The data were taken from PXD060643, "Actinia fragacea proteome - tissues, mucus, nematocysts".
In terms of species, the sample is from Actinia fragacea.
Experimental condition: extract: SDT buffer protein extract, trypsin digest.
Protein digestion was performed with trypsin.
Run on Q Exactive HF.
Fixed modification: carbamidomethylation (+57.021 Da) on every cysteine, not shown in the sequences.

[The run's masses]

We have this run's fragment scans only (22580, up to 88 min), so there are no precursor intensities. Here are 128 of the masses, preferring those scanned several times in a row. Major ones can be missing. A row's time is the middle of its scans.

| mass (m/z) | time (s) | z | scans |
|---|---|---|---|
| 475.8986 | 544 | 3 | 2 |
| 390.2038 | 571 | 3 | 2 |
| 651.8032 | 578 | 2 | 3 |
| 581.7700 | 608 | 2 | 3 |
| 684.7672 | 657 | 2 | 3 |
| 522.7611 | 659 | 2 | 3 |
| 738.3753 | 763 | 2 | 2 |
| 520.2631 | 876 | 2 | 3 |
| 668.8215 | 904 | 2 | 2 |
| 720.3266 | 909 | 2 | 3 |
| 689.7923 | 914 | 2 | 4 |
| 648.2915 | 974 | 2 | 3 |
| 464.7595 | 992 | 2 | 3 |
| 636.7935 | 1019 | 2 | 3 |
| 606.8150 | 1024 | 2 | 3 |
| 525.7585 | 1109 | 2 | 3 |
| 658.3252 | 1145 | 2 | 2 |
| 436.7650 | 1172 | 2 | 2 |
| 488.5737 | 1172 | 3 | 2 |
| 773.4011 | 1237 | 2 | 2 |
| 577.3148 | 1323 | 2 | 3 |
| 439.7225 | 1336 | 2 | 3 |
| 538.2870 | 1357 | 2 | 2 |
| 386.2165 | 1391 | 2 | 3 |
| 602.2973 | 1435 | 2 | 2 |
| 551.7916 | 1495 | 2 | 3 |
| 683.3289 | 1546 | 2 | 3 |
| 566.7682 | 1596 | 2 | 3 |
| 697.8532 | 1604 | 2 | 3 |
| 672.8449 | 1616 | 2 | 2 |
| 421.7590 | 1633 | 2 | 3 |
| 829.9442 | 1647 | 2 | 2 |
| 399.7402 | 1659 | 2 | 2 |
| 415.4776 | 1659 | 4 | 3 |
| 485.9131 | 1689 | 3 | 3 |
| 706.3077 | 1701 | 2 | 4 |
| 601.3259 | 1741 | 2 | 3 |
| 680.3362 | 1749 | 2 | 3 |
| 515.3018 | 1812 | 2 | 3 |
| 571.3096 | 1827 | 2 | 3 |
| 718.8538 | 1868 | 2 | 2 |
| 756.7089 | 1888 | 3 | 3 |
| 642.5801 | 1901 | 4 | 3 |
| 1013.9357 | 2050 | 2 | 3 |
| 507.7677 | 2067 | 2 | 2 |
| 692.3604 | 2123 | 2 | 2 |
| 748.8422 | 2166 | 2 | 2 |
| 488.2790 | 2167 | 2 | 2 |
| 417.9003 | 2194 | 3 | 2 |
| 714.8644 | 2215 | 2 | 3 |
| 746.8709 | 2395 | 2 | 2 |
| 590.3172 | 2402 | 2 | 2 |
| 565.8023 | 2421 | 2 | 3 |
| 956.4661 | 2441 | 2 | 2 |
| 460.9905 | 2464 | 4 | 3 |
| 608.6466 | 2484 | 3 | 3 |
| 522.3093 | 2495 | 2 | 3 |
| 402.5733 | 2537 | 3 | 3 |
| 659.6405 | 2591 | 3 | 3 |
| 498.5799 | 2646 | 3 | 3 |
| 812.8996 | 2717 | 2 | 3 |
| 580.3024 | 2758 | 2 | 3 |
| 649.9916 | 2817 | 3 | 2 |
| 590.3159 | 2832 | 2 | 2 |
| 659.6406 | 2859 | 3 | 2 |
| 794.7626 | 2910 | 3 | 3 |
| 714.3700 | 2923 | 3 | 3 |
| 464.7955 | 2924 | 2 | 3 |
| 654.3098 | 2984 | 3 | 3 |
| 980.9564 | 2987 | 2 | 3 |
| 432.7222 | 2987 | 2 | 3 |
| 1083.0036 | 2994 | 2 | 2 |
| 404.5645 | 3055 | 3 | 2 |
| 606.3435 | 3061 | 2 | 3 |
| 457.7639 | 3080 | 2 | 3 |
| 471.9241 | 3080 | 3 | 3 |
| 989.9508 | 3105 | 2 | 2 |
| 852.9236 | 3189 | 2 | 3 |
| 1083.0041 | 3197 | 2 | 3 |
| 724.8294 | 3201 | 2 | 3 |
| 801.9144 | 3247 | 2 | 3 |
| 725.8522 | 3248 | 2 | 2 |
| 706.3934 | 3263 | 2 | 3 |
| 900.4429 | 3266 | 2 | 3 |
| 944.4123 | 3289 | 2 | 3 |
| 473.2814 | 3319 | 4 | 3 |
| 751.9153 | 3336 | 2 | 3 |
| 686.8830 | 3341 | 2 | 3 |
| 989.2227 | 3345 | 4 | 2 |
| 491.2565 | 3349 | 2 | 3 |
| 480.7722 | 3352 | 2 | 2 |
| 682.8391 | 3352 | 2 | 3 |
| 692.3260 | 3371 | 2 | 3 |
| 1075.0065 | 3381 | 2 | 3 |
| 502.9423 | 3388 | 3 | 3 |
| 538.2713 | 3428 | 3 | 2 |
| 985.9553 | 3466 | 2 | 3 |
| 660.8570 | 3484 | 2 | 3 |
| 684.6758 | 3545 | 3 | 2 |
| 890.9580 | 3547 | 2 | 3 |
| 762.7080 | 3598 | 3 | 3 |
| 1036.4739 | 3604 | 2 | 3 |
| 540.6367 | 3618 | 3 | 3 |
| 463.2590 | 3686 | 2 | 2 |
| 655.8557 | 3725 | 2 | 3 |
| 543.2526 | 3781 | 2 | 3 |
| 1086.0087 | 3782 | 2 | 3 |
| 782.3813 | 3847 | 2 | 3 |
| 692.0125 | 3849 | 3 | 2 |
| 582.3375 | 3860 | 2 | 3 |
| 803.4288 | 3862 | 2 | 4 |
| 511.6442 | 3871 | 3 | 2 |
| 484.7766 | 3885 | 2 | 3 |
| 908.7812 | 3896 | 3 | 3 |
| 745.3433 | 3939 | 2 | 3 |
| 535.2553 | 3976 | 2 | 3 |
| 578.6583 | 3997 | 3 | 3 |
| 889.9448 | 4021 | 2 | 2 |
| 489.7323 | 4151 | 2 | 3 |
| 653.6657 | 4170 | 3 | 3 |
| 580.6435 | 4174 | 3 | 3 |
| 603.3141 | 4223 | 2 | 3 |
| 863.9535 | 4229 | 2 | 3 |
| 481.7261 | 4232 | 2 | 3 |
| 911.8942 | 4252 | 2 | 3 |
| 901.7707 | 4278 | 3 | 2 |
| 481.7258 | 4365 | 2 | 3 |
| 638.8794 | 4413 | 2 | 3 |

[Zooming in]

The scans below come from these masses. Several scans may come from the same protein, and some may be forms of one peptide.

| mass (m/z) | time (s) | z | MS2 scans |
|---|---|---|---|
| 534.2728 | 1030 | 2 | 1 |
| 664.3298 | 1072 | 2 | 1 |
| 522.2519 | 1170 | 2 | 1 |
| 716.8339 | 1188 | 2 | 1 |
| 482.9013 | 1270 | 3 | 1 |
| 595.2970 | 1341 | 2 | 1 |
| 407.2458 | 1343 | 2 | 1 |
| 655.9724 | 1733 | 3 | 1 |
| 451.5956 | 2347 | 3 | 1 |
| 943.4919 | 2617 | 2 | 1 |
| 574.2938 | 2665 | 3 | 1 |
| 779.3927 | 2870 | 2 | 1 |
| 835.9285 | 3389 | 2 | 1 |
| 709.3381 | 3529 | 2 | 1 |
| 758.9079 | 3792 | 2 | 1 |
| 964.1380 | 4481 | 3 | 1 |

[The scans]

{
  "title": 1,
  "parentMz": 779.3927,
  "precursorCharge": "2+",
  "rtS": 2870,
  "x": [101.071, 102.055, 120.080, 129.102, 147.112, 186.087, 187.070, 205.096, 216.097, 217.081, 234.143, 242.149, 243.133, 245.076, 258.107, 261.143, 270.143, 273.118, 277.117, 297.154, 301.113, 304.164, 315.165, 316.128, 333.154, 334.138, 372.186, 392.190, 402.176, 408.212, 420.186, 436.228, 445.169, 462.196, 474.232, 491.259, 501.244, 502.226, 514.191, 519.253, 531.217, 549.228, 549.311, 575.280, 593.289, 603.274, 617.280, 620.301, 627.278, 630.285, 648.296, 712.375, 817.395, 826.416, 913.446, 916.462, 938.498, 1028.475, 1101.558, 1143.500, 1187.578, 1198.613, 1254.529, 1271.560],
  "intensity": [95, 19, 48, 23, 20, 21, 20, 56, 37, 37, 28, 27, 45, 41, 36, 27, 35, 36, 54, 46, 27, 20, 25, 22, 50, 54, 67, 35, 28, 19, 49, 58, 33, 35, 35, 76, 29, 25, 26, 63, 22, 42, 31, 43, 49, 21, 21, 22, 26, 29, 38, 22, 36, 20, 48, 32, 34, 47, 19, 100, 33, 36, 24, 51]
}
Annotation: 617.28 (y5), 817.40 (y7), 916.46 (y8), 1187.58 (y11), 187.07 (b2), 258.11 (b3), 101.07 (Imm-Q)
Hits: {"DAALGDVVTVGQCRP": "90%"}

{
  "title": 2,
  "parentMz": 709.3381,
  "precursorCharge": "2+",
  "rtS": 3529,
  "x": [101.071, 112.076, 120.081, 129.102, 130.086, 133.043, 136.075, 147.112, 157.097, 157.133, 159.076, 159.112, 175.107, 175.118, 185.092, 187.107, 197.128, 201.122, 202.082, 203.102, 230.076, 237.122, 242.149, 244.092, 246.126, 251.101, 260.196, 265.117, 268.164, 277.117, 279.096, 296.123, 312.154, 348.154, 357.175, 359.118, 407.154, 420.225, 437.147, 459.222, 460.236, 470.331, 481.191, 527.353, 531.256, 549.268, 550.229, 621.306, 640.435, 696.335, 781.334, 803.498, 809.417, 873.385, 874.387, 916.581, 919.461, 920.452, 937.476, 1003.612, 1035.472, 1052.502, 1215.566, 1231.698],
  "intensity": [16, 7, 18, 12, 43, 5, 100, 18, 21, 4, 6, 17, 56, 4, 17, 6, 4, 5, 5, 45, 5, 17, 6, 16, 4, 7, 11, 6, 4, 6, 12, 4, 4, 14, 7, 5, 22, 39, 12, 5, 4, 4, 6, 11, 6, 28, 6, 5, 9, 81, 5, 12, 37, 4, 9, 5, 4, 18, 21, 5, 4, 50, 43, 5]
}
Annotation: 147.11 (y1), 260.20 (y2), 420.23 (y3), 549.27 (y4), 696.34 (y5), 809.42 (y6), 937.48 (y7), 1052.50 (y8), 1215.57 (y9), 203.10 (b2), 481.19 (b4), 129.10 (y1-H2O), 130.09 (y1-NH3), 531.26 (y4-H2O), 919.46 (y7-H2O), 920.45 (y7-NH3), 460.24 (y7-H2O²⁺), 1035.47 (y8-NH3), 185.09 (b2-H2O), 348.15 (b3-H2O), 175.11 (a2), 237.12 (internal-TY-CO), 242.15 (internal-QI), 244.09 (internal-DQ), 251.10 (internal-YD-CO), 265.12 (internal-TY), 277.12 (internal-FE), 279.10 (internal-YD), 357.18 (internal-DQI), 407.15 (internal-YDQ), 437.15 (internal-FEC), 550.23 (internal-IFEC), 101.07 (Imm-Q), 120.08 (Imm-F), 133.04 (Imm-C(cam)), 136.08 (Imm-Y)
Hits: {"TTYDQIFECLK": "99%"}

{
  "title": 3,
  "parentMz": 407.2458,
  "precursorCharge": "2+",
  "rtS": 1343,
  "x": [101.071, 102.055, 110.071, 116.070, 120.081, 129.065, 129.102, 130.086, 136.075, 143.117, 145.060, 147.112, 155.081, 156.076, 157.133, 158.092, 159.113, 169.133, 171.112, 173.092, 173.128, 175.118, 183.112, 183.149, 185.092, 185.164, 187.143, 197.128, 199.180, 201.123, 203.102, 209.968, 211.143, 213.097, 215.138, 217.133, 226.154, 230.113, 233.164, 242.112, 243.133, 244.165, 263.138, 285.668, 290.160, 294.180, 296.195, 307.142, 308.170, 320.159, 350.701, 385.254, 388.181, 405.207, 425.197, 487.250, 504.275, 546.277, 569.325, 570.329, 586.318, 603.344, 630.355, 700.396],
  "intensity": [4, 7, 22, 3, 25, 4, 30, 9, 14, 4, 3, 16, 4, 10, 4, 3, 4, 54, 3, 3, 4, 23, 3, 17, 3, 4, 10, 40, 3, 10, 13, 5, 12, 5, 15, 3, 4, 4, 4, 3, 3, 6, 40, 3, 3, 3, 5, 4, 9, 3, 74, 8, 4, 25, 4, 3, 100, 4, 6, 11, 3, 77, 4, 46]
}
Annotation: 175.12 (y1), 405.21 (y3), 504.28 (y4), 603.34 (y5), 700.40 (y6), 350.70 (y6²⁺), 211.14 (b2), 158.09 (y1-NH3), 388.18 (y3-NH3), 487.25 (y4-NH3), 586.32 (y5-NH3), 183.15 (a2), 169.13 (internal-PV-CO), 173.13 (internal-VT-CO), 183.11 (internal-VT-H2O), 197.13 (internal-PV), 201.12 (internal-VT), 296.20 (internal-PVV), 102.06 (Imm-E)
Hits: {"LPVVTER": "90%"}

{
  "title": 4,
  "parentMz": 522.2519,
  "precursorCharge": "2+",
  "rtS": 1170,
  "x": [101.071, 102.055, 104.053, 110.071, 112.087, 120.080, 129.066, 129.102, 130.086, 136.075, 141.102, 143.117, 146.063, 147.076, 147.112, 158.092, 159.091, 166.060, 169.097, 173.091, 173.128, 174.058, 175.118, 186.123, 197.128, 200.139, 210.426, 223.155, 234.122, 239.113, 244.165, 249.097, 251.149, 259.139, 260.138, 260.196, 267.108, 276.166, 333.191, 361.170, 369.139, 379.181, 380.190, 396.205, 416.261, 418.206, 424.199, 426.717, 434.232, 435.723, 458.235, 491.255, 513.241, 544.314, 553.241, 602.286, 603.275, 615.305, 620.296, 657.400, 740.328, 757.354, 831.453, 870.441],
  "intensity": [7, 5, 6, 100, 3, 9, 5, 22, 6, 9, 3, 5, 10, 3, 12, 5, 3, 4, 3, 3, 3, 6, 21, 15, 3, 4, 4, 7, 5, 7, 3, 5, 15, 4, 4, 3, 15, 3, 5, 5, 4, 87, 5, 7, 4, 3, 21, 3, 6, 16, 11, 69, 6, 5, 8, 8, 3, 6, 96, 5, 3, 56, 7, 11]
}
Annotation: 175.12 (y1), 276.17 (y2), 434.23 (y4), 491.26 (y5), 620.30 (y6), 757.35 (y7), 379.18 (y7²⁺), 870.44 (y8), 435.72 (y8²⁺), 174.06 (b1), 424.20 (b3), 553.24 (b4), 158.09 (y1-NH3), 259.14 (y2-NH3), 602.29 (y6-H2O), 603.28 (y6-NH3), 740.33 (y7-NH3), 426.72 (y8-H2O²⁺), 146.06 (a1), 396.21 (a3), 513.24 (prec-H2O²⁺), 223.16 (internal-LH-CO), 239.11 (internal-HE-CO), 249.10 (internal-HE-H2O), 251.15 (internal-LH), 267.11 (internal-HE), 380.19 (internal-LHE), 102.06 (Imm-E), 104.05 (Imm-M), 110.07 (Imm-H), 112.09 (Imm-R-NH3)
Hits: {"[+42.0106]-MLHEGGTTR": "99%"}

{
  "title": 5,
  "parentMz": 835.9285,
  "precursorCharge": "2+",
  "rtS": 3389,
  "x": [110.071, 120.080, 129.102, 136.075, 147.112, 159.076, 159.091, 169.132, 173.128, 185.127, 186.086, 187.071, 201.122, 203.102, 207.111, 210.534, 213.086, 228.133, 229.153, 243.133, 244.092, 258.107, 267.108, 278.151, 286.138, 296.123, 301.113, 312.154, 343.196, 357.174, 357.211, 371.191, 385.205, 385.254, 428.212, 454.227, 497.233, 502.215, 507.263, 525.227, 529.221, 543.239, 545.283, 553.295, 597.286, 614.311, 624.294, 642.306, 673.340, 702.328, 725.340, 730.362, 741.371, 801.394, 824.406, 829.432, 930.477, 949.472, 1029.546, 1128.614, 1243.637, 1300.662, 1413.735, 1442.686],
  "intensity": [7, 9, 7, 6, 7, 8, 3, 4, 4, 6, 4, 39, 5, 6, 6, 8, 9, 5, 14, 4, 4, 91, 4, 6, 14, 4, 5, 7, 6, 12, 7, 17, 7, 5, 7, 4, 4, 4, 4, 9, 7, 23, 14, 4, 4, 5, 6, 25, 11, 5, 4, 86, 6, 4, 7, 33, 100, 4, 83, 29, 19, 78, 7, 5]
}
Against scan 1, the neutral mass is about 113.07 Da heavier. The peaks in common include that scan's b2 and b3. Shifted by that mass: that scan's y5 to 730.36 (y6 here), y7 to 930.48 (y8 here), y8 to 1029.55 (y9 here), y11 to 1300.66 (y12 here).
Annotation: 229.15 (y2), 385.25 (y3), 545.28 (y4), 673.34 (y5), 730.36 (y6), 829.43 (y7), 930.48 (y8), 1029.55 (y9), 1128.61 (y10), 1243.64 (y11), 1300.66 (y12), 1413.74 (y13), 187.07 (b2), 258.11 (b3), 371.19 (b4), 428.21 (b5), 543.24 (b6), 642.31 (b7), 741.37 (b8), 1442.69 (b14), 525.23 (b6-H2O), 624.29 (b7-H2O), 824.41 (b9-H2O), 159.08 (a2), 343.20 (a4), 614.31 (a7), 173.13 (internal-VT-CO), 185.13 (internal-AL), 186.09 (internal-GQ), 201.12 (internal-VT), 286.14 (internal-LGD), 357.17 (internal-ALGD), 357.21 (internal-VTVG), 385.21 (internal-LGDV), 502.22 (internal-GQCR)
Hits: {"DAALGDVVTVGQCRPL": "99%"}

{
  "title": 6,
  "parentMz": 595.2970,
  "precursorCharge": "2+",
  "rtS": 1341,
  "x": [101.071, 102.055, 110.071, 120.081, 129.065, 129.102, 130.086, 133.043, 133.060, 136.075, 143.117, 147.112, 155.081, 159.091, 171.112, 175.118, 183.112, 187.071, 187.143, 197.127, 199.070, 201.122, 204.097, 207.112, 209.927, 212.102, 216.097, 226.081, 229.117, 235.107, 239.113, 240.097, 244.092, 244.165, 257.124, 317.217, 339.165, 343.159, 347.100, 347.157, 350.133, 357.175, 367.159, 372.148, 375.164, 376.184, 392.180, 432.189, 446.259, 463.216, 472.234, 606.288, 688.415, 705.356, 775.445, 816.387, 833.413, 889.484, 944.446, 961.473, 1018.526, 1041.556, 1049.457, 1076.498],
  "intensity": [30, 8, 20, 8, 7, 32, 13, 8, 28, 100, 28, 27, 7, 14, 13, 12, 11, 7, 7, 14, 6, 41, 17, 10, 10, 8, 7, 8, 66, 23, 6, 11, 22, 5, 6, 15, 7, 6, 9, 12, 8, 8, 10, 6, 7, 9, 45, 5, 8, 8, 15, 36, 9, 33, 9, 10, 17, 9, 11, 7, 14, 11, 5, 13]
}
Annotation: 147.11 (y1), 317.22 (y3), 446.26 (y4), 606.29 (y5), 705.36 (y6), 833.41 (y7), 961.47 (y8), 1076.50 (y9), 229.12 (b2), 357.18 (b3), 129.10 (y1-H2O), 130.09 (y1-NH3), 816.39 (y7-NH3), 944.45 (y8-NH3), 472.23 (y8-H2O²⁺), 339.17 (b3-H2O), 201.12 (a2), 347.10 (internal-CEG), 372.15 (internal-DQQ), 101.07 (Imm-Q), 102.06 (Imm-E), 133.04 (Imm-C(cam))
Hits: {"LDQQVCEGIK": "99%"}

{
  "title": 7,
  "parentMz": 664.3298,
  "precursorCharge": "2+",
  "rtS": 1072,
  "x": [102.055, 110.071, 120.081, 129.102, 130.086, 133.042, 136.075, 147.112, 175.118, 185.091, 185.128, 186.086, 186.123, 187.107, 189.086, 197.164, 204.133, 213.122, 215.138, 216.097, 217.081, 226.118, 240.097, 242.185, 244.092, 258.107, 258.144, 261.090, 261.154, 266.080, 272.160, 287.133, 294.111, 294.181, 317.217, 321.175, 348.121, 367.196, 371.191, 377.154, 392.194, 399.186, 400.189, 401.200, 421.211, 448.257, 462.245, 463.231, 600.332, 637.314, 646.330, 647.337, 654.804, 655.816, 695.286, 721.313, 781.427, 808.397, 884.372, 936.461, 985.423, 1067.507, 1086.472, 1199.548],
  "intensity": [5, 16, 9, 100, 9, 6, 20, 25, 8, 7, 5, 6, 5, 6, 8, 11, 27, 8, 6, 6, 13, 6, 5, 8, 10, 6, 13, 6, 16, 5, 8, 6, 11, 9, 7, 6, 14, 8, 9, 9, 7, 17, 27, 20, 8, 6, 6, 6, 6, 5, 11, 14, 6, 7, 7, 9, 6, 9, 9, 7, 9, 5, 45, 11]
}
Annotation: 147.11 (y1), 261.15 (y2), 392.19 (y3), 463.23 (y4), 721.31 (y6), 884.37 (y7), 985.42 (y8), 1086.47 (y9), 1199.55 (y10), 242.19 (b2), 936.46 (b8), 1067.51 (b9), 129.10 (y1-H2O), 130.09 (y1-NH3), 655.82 (prec-NH3²⁺), 102.06 (Imm-E), 136.08 (Imm-Y)
Hits: {"KITTYEEAMNK": "99%"}

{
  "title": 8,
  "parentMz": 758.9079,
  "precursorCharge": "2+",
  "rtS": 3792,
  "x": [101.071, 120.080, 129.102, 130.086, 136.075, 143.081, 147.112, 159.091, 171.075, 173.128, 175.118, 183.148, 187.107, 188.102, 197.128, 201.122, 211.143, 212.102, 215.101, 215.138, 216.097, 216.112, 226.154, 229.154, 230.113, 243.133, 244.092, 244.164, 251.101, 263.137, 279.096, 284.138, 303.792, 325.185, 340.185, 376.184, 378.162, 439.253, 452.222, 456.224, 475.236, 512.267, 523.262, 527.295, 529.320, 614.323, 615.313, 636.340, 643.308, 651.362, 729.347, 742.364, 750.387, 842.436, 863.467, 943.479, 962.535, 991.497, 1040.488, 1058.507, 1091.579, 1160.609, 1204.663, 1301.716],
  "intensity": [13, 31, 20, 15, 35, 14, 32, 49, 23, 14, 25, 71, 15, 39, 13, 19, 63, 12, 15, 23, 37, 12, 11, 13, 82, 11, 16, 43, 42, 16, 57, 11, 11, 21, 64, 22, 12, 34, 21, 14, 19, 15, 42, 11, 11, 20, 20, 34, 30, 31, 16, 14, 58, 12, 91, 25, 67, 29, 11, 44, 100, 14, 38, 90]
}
Annotation: 175.12 (y1), 452.22 (y3), 523.26 (y4), 636.34 (y5), 750.39 (y6), 863.47 (y7), 962.54 (y8), 1091.58 (y9), 1204.66 (y10), 1301.72 (y11), 651.36 (y11²⁺), 216.10 (b2), 188.10 (a2), 340.19 (internal-PLE), 439.25 (internal-PLEV), 136.08 (Imm-Y)
Hits: {"NTPLEVLNLAYNR": "99%"}

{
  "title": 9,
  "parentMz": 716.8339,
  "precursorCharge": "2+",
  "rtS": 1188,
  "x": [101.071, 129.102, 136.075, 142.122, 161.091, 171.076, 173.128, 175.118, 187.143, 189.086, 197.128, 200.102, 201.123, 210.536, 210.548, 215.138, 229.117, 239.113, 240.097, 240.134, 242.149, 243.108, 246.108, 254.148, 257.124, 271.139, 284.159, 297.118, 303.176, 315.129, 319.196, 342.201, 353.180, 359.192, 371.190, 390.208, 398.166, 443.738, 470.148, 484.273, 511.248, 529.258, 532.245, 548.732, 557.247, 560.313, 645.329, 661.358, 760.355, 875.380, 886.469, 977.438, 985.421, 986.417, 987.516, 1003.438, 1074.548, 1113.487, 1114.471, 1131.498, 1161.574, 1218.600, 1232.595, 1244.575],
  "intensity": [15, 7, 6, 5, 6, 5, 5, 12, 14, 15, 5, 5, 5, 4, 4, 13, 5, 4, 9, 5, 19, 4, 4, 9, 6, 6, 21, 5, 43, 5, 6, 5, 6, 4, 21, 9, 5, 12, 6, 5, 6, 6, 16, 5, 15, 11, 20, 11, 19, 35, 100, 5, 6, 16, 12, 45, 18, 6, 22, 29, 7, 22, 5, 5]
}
Annotation: 175.12 (y1), 303.18 (y2), 532.25 (y4), 645.33 (y5), 760.36 (y6), 875.38 (y7), 1003.44 (y8), 1131.50 (y9), 1244.58 (y10), 189.09 (b2), 985.42 (y8-H2O), 986.42 (y8-NH3), 1114.47 (y9-NH3), 557.25 (y9-H2O²⁺), 171.08 (b2-H2O), 284.16 (b3-H2O), 161.09 (a2), 173.13 (internal-SL-CO), 201.12 (internal-SL), 229.12 (internal-DL), 242.15 (internal-LQ), 257.12 (internal-QQ), 101.07 (Imm-Q)
Hits: {"TSLQQDDLNDQR": "99%"}

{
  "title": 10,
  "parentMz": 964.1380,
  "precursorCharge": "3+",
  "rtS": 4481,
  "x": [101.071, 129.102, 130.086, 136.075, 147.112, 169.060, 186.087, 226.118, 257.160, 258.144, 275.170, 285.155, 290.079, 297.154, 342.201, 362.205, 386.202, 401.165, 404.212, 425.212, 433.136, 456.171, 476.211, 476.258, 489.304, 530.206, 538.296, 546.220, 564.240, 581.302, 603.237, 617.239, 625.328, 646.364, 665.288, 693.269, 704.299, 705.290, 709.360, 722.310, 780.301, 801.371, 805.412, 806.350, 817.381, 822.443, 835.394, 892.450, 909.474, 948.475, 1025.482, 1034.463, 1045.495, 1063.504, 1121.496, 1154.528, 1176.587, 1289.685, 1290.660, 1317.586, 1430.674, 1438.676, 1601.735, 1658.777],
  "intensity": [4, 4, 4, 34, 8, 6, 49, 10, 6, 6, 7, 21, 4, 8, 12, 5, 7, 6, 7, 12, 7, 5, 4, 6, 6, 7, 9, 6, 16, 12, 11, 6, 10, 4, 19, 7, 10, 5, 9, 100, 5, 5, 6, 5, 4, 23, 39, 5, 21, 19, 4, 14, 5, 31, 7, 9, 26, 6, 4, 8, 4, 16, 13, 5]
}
Annotation: 147.11 (y1), 275.17 (y2), 404.21 (y3), 564.24 (y4), 665.29 (y5), 722.31 (y6), 835.39 (y7), 948.48 (y8), 1063.50 (y9), 1176.59 (y10), 186.09 (b2), 285.16 (b3), 581.30 (b6), 709.36 (b7), 822.44 (b8), 909.47 (b9), 1438.68 (b14), 1601.74 (b15), 129.10 (y1-H2O), 130.09 (y1-NH3), 258.14 (y2-NH3), 386.20 (y3-H2O), 704.30 (y6-H2O), 705.29 (y6-NH3), 817.38 (y7-H2O), 1045.50 (y9-H2O), 169.06 (b2-NH3), 805.41 (b8-NH3), 892.45 (b9-NH3), 257.16 (a3), 226.12 (internal-PQ), 290.08 (internal-CE), 297.15 (internal-PQA), 342.20 (internal-ILD), 401.17 (internal-PTSD), 425.21 (internal-PQAQ), 530.21 (internal-PTSDE), 538.30 (internal-PQAQL), 625.33 (internal-PQAQLS), 693.27 (internal-PTSDEY), 101.07 (Imm-Q), 136.08 (Imm-Y)
Hits: {"GQVPQAQLSPTSDEYILDLLGTCEQK": "90%"}

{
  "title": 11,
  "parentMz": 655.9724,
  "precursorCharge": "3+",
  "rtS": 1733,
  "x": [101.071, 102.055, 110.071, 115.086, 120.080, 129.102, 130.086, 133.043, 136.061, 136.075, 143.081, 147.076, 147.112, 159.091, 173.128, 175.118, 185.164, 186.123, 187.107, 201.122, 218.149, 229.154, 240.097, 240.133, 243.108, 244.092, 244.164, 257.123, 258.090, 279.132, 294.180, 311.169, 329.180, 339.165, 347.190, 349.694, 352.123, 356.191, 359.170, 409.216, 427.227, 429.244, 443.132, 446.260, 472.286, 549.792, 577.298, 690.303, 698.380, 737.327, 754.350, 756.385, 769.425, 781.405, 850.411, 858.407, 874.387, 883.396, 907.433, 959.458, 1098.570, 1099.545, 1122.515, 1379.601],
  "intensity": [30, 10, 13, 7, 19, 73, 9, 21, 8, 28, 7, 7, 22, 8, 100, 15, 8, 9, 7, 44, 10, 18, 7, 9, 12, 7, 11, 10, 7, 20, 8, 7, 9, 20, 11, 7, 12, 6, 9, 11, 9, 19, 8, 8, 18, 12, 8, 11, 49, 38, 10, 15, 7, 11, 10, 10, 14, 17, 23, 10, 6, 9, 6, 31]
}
Annotation: 175.12 (y1), 472.29 (y4), 698.38 (y6), 349.69 (y6²⁺), 858.41 (y7), 959.46 (y8), 1122.52 (y9), 1379.60 (y11), 690.30 (y11²⁺), 754.35 (y12²⁺), 883.40 (y14²⁺), 201.12 (b2), 874.39 (y14-H2O²⁺), 173.13 (a2), 102.06 (Imm-E), 133.04 (Imm-C(cam)), 136.08 (Imm-Y)
Hits: {"TVEEKPCYTCPESPIR": "99%"}

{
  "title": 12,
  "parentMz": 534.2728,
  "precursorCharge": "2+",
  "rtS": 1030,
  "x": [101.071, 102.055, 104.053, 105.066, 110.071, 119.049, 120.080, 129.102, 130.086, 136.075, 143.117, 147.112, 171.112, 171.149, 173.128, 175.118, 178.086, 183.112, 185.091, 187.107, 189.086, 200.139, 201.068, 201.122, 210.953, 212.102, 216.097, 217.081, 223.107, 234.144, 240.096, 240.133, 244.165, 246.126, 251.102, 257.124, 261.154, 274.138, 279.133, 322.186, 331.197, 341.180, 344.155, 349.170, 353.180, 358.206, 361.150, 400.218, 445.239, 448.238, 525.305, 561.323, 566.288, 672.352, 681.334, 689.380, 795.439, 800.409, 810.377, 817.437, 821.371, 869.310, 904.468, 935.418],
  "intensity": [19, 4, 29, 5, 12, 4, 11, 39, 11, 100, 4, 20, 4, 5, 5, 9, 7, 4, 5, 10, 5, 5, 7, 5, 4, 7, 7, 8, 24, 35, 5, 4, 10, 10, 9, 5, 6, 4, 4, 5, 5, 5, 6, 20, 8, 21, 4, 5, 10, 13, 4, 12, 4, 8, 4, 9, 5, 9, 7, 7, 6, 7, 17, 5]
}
Annotation: 147.11 (y1), 234.14 (y2), 349.17 (y3), 448.24 (y4), 561.32 (y5), 689.38 (y6), 817.44 (y7), 904.47 (y8), 251.10 (b2), 129.10 (y1-H2O), 130.09 (y1-NH3), 672.35 (y6-NH3), 800.41 (y7-NH3), 400.22 (y7-H2O²⁺), 361.15 (b3-H2O), 223.11 (a2), 216.10 (internal-SQ), 257.12 (internal-QQ), 344.16 (internal-SQQ), 101.07 (Imm-Q), 136.08 (Imm-Y)
Hits: {"YSQQLVDSK": "99%"}

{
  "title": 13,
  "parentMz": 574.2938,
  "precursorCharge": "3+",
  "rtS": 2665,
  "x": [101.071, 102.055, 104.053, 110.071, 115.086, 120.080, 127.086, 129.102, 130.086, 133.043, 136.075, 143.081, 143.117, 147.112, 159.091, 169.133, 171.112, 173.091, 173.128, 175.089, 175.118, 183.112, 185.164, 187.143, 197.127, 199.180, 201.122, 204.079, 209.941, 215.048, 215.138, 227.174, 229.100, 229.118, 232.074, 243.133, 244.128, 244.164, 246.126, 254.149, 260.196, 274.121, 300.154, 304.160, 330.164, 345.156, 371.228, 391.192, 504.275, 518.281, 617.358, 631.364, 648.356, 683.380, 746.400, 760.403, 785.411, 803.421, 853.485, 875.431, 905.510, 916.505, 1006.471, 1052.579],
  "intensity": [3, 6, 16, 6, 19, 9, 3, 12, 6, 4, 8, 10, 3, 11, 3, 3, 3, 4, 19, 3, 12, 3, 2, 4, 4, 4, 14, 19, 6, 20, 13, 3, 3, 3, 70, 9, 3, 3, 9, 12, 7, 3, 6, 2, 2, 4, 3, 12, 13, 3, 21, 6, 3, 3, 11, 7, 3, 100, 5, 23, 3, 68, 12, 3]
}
Annotation: 147.11 (y1), 260.20 (y2), 518.28 (y4), 631.36 (y5), 760.40 (y6), 875.43 (y7), 1006.47 (y8), 129.10 (y1-H2O), 130.09 (y1-NH3), 371.23 (y3-H2O), 102.06 (a1), 173.09 (a2), 104.05 (Imm-M)
Hits: {"EAELKAAMDELEELK picked at isotope +2": "90%"}

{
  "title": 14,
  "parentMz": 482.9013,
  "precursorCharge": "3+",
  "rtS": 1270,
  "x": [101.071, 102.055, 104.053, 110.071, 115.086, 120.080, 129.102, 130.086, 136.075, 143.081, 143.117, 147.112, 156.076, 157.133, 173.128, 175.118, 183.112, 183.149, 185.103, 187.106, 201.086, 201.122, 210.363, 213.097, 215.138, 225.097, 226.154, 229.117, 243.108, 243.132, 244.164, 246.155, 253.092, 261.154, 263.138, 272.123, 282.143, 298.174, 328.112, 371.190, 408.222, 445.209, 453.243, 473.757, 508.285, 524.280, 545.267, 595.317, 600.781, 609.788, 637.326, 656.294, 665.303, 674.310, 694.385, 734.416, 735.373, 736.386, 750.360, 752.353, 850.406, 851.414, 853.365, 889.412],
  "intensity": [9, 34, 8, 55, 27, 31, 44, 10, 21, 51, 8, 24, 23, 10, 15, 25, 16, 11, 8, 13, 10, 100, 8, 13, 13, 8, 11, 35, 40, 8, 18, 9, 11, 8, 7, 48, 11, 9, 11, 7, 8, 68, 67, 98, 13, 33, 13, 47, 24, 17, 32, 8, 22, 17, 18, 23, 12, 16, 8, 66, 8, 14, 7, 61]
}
Annotation: 175.12 (y1), 246.16 (y2), 508.29 (y4), 637.33 (y5), 752.35 (y6), 889.41 (y7), 445.21 (y7²⁺), 545.27 (y9²⁺), 609.79 (y10²⁺), 674.31 (y11²⁺), 229.12 (b2), 600.78 (y10-H2O²⁺), 665.30 (y11-H2O²⁺), 201.12 (a2), 102.06 (Imm-E), 110.07 (Imm-H), 136.08 (Imm-Y)
Hits: {"VEESIHDEYVAR": "99%"}

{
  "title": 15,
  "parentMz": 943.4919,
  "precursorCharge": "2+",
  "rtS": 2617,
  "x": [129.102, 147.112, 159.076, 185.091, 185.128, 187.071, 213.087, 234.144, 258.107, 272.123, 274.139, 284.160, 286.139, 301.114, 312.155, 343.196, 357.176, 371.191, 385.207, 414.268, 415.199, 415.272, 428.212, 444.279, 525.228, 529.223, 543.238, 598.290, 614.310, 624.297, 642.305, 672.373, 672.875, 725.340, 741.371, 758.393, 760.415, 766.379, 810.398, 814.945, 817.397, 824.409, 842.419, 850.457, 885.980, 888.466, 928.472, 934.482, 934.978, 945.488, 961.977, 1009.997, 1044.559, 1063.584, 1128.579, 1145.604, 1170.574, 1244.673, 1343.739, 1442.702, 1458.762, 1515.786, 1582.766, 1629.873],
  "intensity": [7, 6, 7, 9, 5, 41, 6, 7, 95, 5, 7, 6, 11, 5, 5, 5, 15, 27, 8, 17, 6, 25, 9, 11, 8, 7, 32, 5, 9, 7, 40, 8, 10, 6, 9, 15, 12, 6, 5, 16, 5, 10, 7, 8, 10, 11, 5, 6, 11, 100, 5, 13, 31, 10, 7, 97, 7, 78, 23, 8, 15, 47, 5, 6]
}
Compared with scan 5, this peptide measures about 215.13 Da heavier. Recurring here: scan 5's b2, b3, b4, b5, b6, b7, b8 and b14. Shifted by that mass: scan 5's y2 to 444.28 (y4 here), y4 to 760.42 (y6 here), y5 to 888.47 (y7 here), y6 to 945.49 (y8 here), y7 to 1044.56 (y9 here).
Annotation: 147.11 (y1), 234.14 (y2), 444.28 (y4), 760.42 (y6), 888.47 (y7), 945.49 (y8), 1044.56 (y9), 1145.60 (y10), 1244.67 (y11), 1343.74 (y12), 672.37 (y12²⁺), 1458.76 (y13), 1515.79 (y14), 758.39 (y14²⁺), 814.95 (y15²⁺), 850.46 (y16²⁺), 885.98 (y17²⁺), 187.07 (b2), 258.11 (b3), 371.19 (b4), 428.21 (b5), 543.24 (b6), 642.31 (b7), 741.37 (b8), 842.42 (b9), 1442.70 (b14), 129.10 (y1-H2O), 1128.58 (y10-NH3), 525.23 (b6-H2O), 624.30 (b7-H2O), 824.41 (b9-H2O), 159.08 (a2), 343.20 (a4), 614.31 (a7), 934.48 (prec-H2O²⁺), 934.98 (prec-NH3²⁺), 185.13 (internal-AL), 272.12 (internal-GDV), 286.14 (internal-LGD), 357.18 (internal-ALGD), 385.21 (internal-LGDV), 672.88 (y12²⁺ M+1)
Hits: {"DAALGDVVTVGQCRPLSK": "99%"}

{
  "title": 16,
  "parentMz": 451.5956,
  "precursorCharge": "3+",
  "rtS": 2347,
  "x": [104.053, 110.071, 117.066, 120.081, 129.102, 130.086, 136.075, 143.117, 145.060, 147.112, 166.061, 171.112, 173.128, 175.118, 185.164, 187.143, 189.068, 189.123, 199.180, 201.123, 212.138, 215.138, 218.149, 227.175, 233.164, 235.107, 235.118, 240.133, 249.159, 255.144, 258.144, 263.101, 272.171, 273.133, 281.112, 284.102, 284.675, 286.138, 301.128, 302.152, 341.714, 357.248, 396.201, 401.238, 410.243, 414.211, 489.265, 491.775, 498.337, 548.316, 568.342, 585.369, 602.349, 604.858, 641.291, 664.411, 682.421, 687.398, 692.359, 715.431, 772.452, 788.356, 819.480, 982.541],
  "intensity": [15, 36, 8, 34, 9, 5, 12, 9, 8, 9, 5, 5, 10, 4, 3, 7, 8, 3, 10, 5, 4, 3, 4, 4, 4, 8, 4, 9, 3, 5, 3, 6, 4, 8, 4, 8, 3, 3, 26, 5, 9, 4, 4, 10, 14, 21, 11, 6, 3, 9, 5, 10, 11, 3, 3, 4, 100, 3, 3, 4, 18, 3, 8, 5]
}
Annotation: 175.12 (y1), 272.17 (y2), 498.34 (y4), 585.37 (y5), 682.42 (y6), 341.71 (y6²⁺), 819.48 (y7), 410.24 (y7²⁺), 982.54 (y8), 491.78 (y8²⁺), 548.32 (y9²⁺), 604.86 (y10²⁺), 145.06 (b2), 258.14 (b3), 255.14 (y2-NH3), 568.34 (y5-NH3), 284.68 (y5-NH3²⁺), 664.41 (y6-H2O), 401.24 (y7-H2O²⁺), 240.13 (b3-H2O), 117.07 (a2), 173.13 (internal-SI-CO), 199.18 (internal-II-CO), 201.12 (internal-SI), 227.18 (internal-II), 235.12 (internal-HP), 273.13 (internal-YH-CO), 301.13 (internal-YH), 414.21 (internal-IYH), 110.07 (Imm-H), 136.08 (Imm-Y)
Hits: {"GSIIYHPSILPR": "99%"}

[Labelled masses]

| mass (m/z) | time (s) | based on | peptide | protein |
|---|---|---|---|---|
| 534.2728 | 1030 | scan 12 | YSQQLVDSK | Coiled-coil domain-containing protein 151-like (A0A6P8J9D0) |
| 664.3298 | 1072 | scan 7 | KITTYEEAMNK | Coiled-coil domain-containing protein 151-like (A0A6P8J9D0) |
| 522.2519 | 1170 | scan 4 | [+42.0106]-MLHEGGTTR | Coiled-coil domain-containing protein 151-like (A0A6P8J9D0) |
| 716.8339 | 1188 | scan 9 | TSLQQDDLNDQR | Coiled-coil domain-containing protein 151-like (A0A6P8J9D0) |
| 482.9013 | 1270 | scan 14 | VEESIHDEYVAR | 10-formyltetrahydrofolate dehydrogenase (A0A6P8IXC6) |
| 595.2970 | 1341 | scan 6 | LDQQVCEGIK | Coiled-coil domain-containing protein 151-like (A0A6P8J9D0) |
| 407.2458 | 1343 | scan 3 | LPVVTER | Coiled-coil domain-containing protein 151-like (A0A6P8J9D0) |
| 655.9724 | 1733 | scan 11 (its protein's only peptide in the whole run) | TVEEKPCYTCPESPIR | Uncharacterized protein LOC116286609 (A0A6P8H8E7) (rests on one peptide) |
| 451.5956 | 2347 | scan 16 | GSIIYHPSILPR | 10-formyltetrahydrofolate dehydrogenase (A0A6P8IXC6) |
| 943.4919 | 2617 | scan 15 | DAALGDVVTVGQCRPLSK | Small ribosomal subunit protein uS17 (A0A6P8ICF9) |
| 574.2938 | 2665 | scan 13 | EAELKAAMDELEELK picked at isotope +2 | Coiled-coil domain-containing protein 151-like (A0A6P8J9D0) |
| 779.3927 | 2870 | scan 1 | DAALGDVVTVGQCRP | Small ribosomal subunit protein uS17 (A0A6P8ICF9) |
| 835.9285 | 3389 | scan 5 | DAALGDVVTVGQCRPL | Small ribosomal subunit protein uS17 (A0A6P8ICF9) |
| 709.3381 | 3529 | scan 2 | TTYDQIFECLK | Coiled-coil domain-containing protein 151-like (A0A6P8J9D0) |
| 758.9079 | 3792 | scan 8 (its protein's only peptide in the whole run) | NTPLEVLNLAYNR | Leucine-rich repeat-containing protein 34-like (A0A6P8I0Y5) (rests on one peptide) |
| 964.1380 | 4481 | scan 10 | GQVPQAQLSPTSDEYILDLLGTCEQK | Coiled-coil domain-containing protein 151-like (A0A6P8J9D0) |

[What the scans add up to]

- Scans 1, 5 and 15: 3 peptides of Small ribosomal subunit protein uS17 (LOC116298382, A0A6P8ICF9, Actinia tenebrosa). These scans cover residues 118-135 of its 160 residues.
- Scans 2, 3, 4, 6, 7, 9, 10, 12 and 13: 9 peptides of Coiled-coil domain-containing protein 151-like (LOC116308129, A0A6P8J9D0, Actinia tenebrosa). These scans cover residues 1-9, 98-107, 176-186, 200-214, 273-284, 295-305, 425-450, 492-498 and 523-531 of its 546 residues.
- Scans 14 and 16: 2 peptides of 10-formyltetrahydrofolate dehydrogenase (LOC116305890, A0A6P8IXC6, Actinia tenebrosa). These scans cover residues 126-137 and 739-750 of its 926 residues.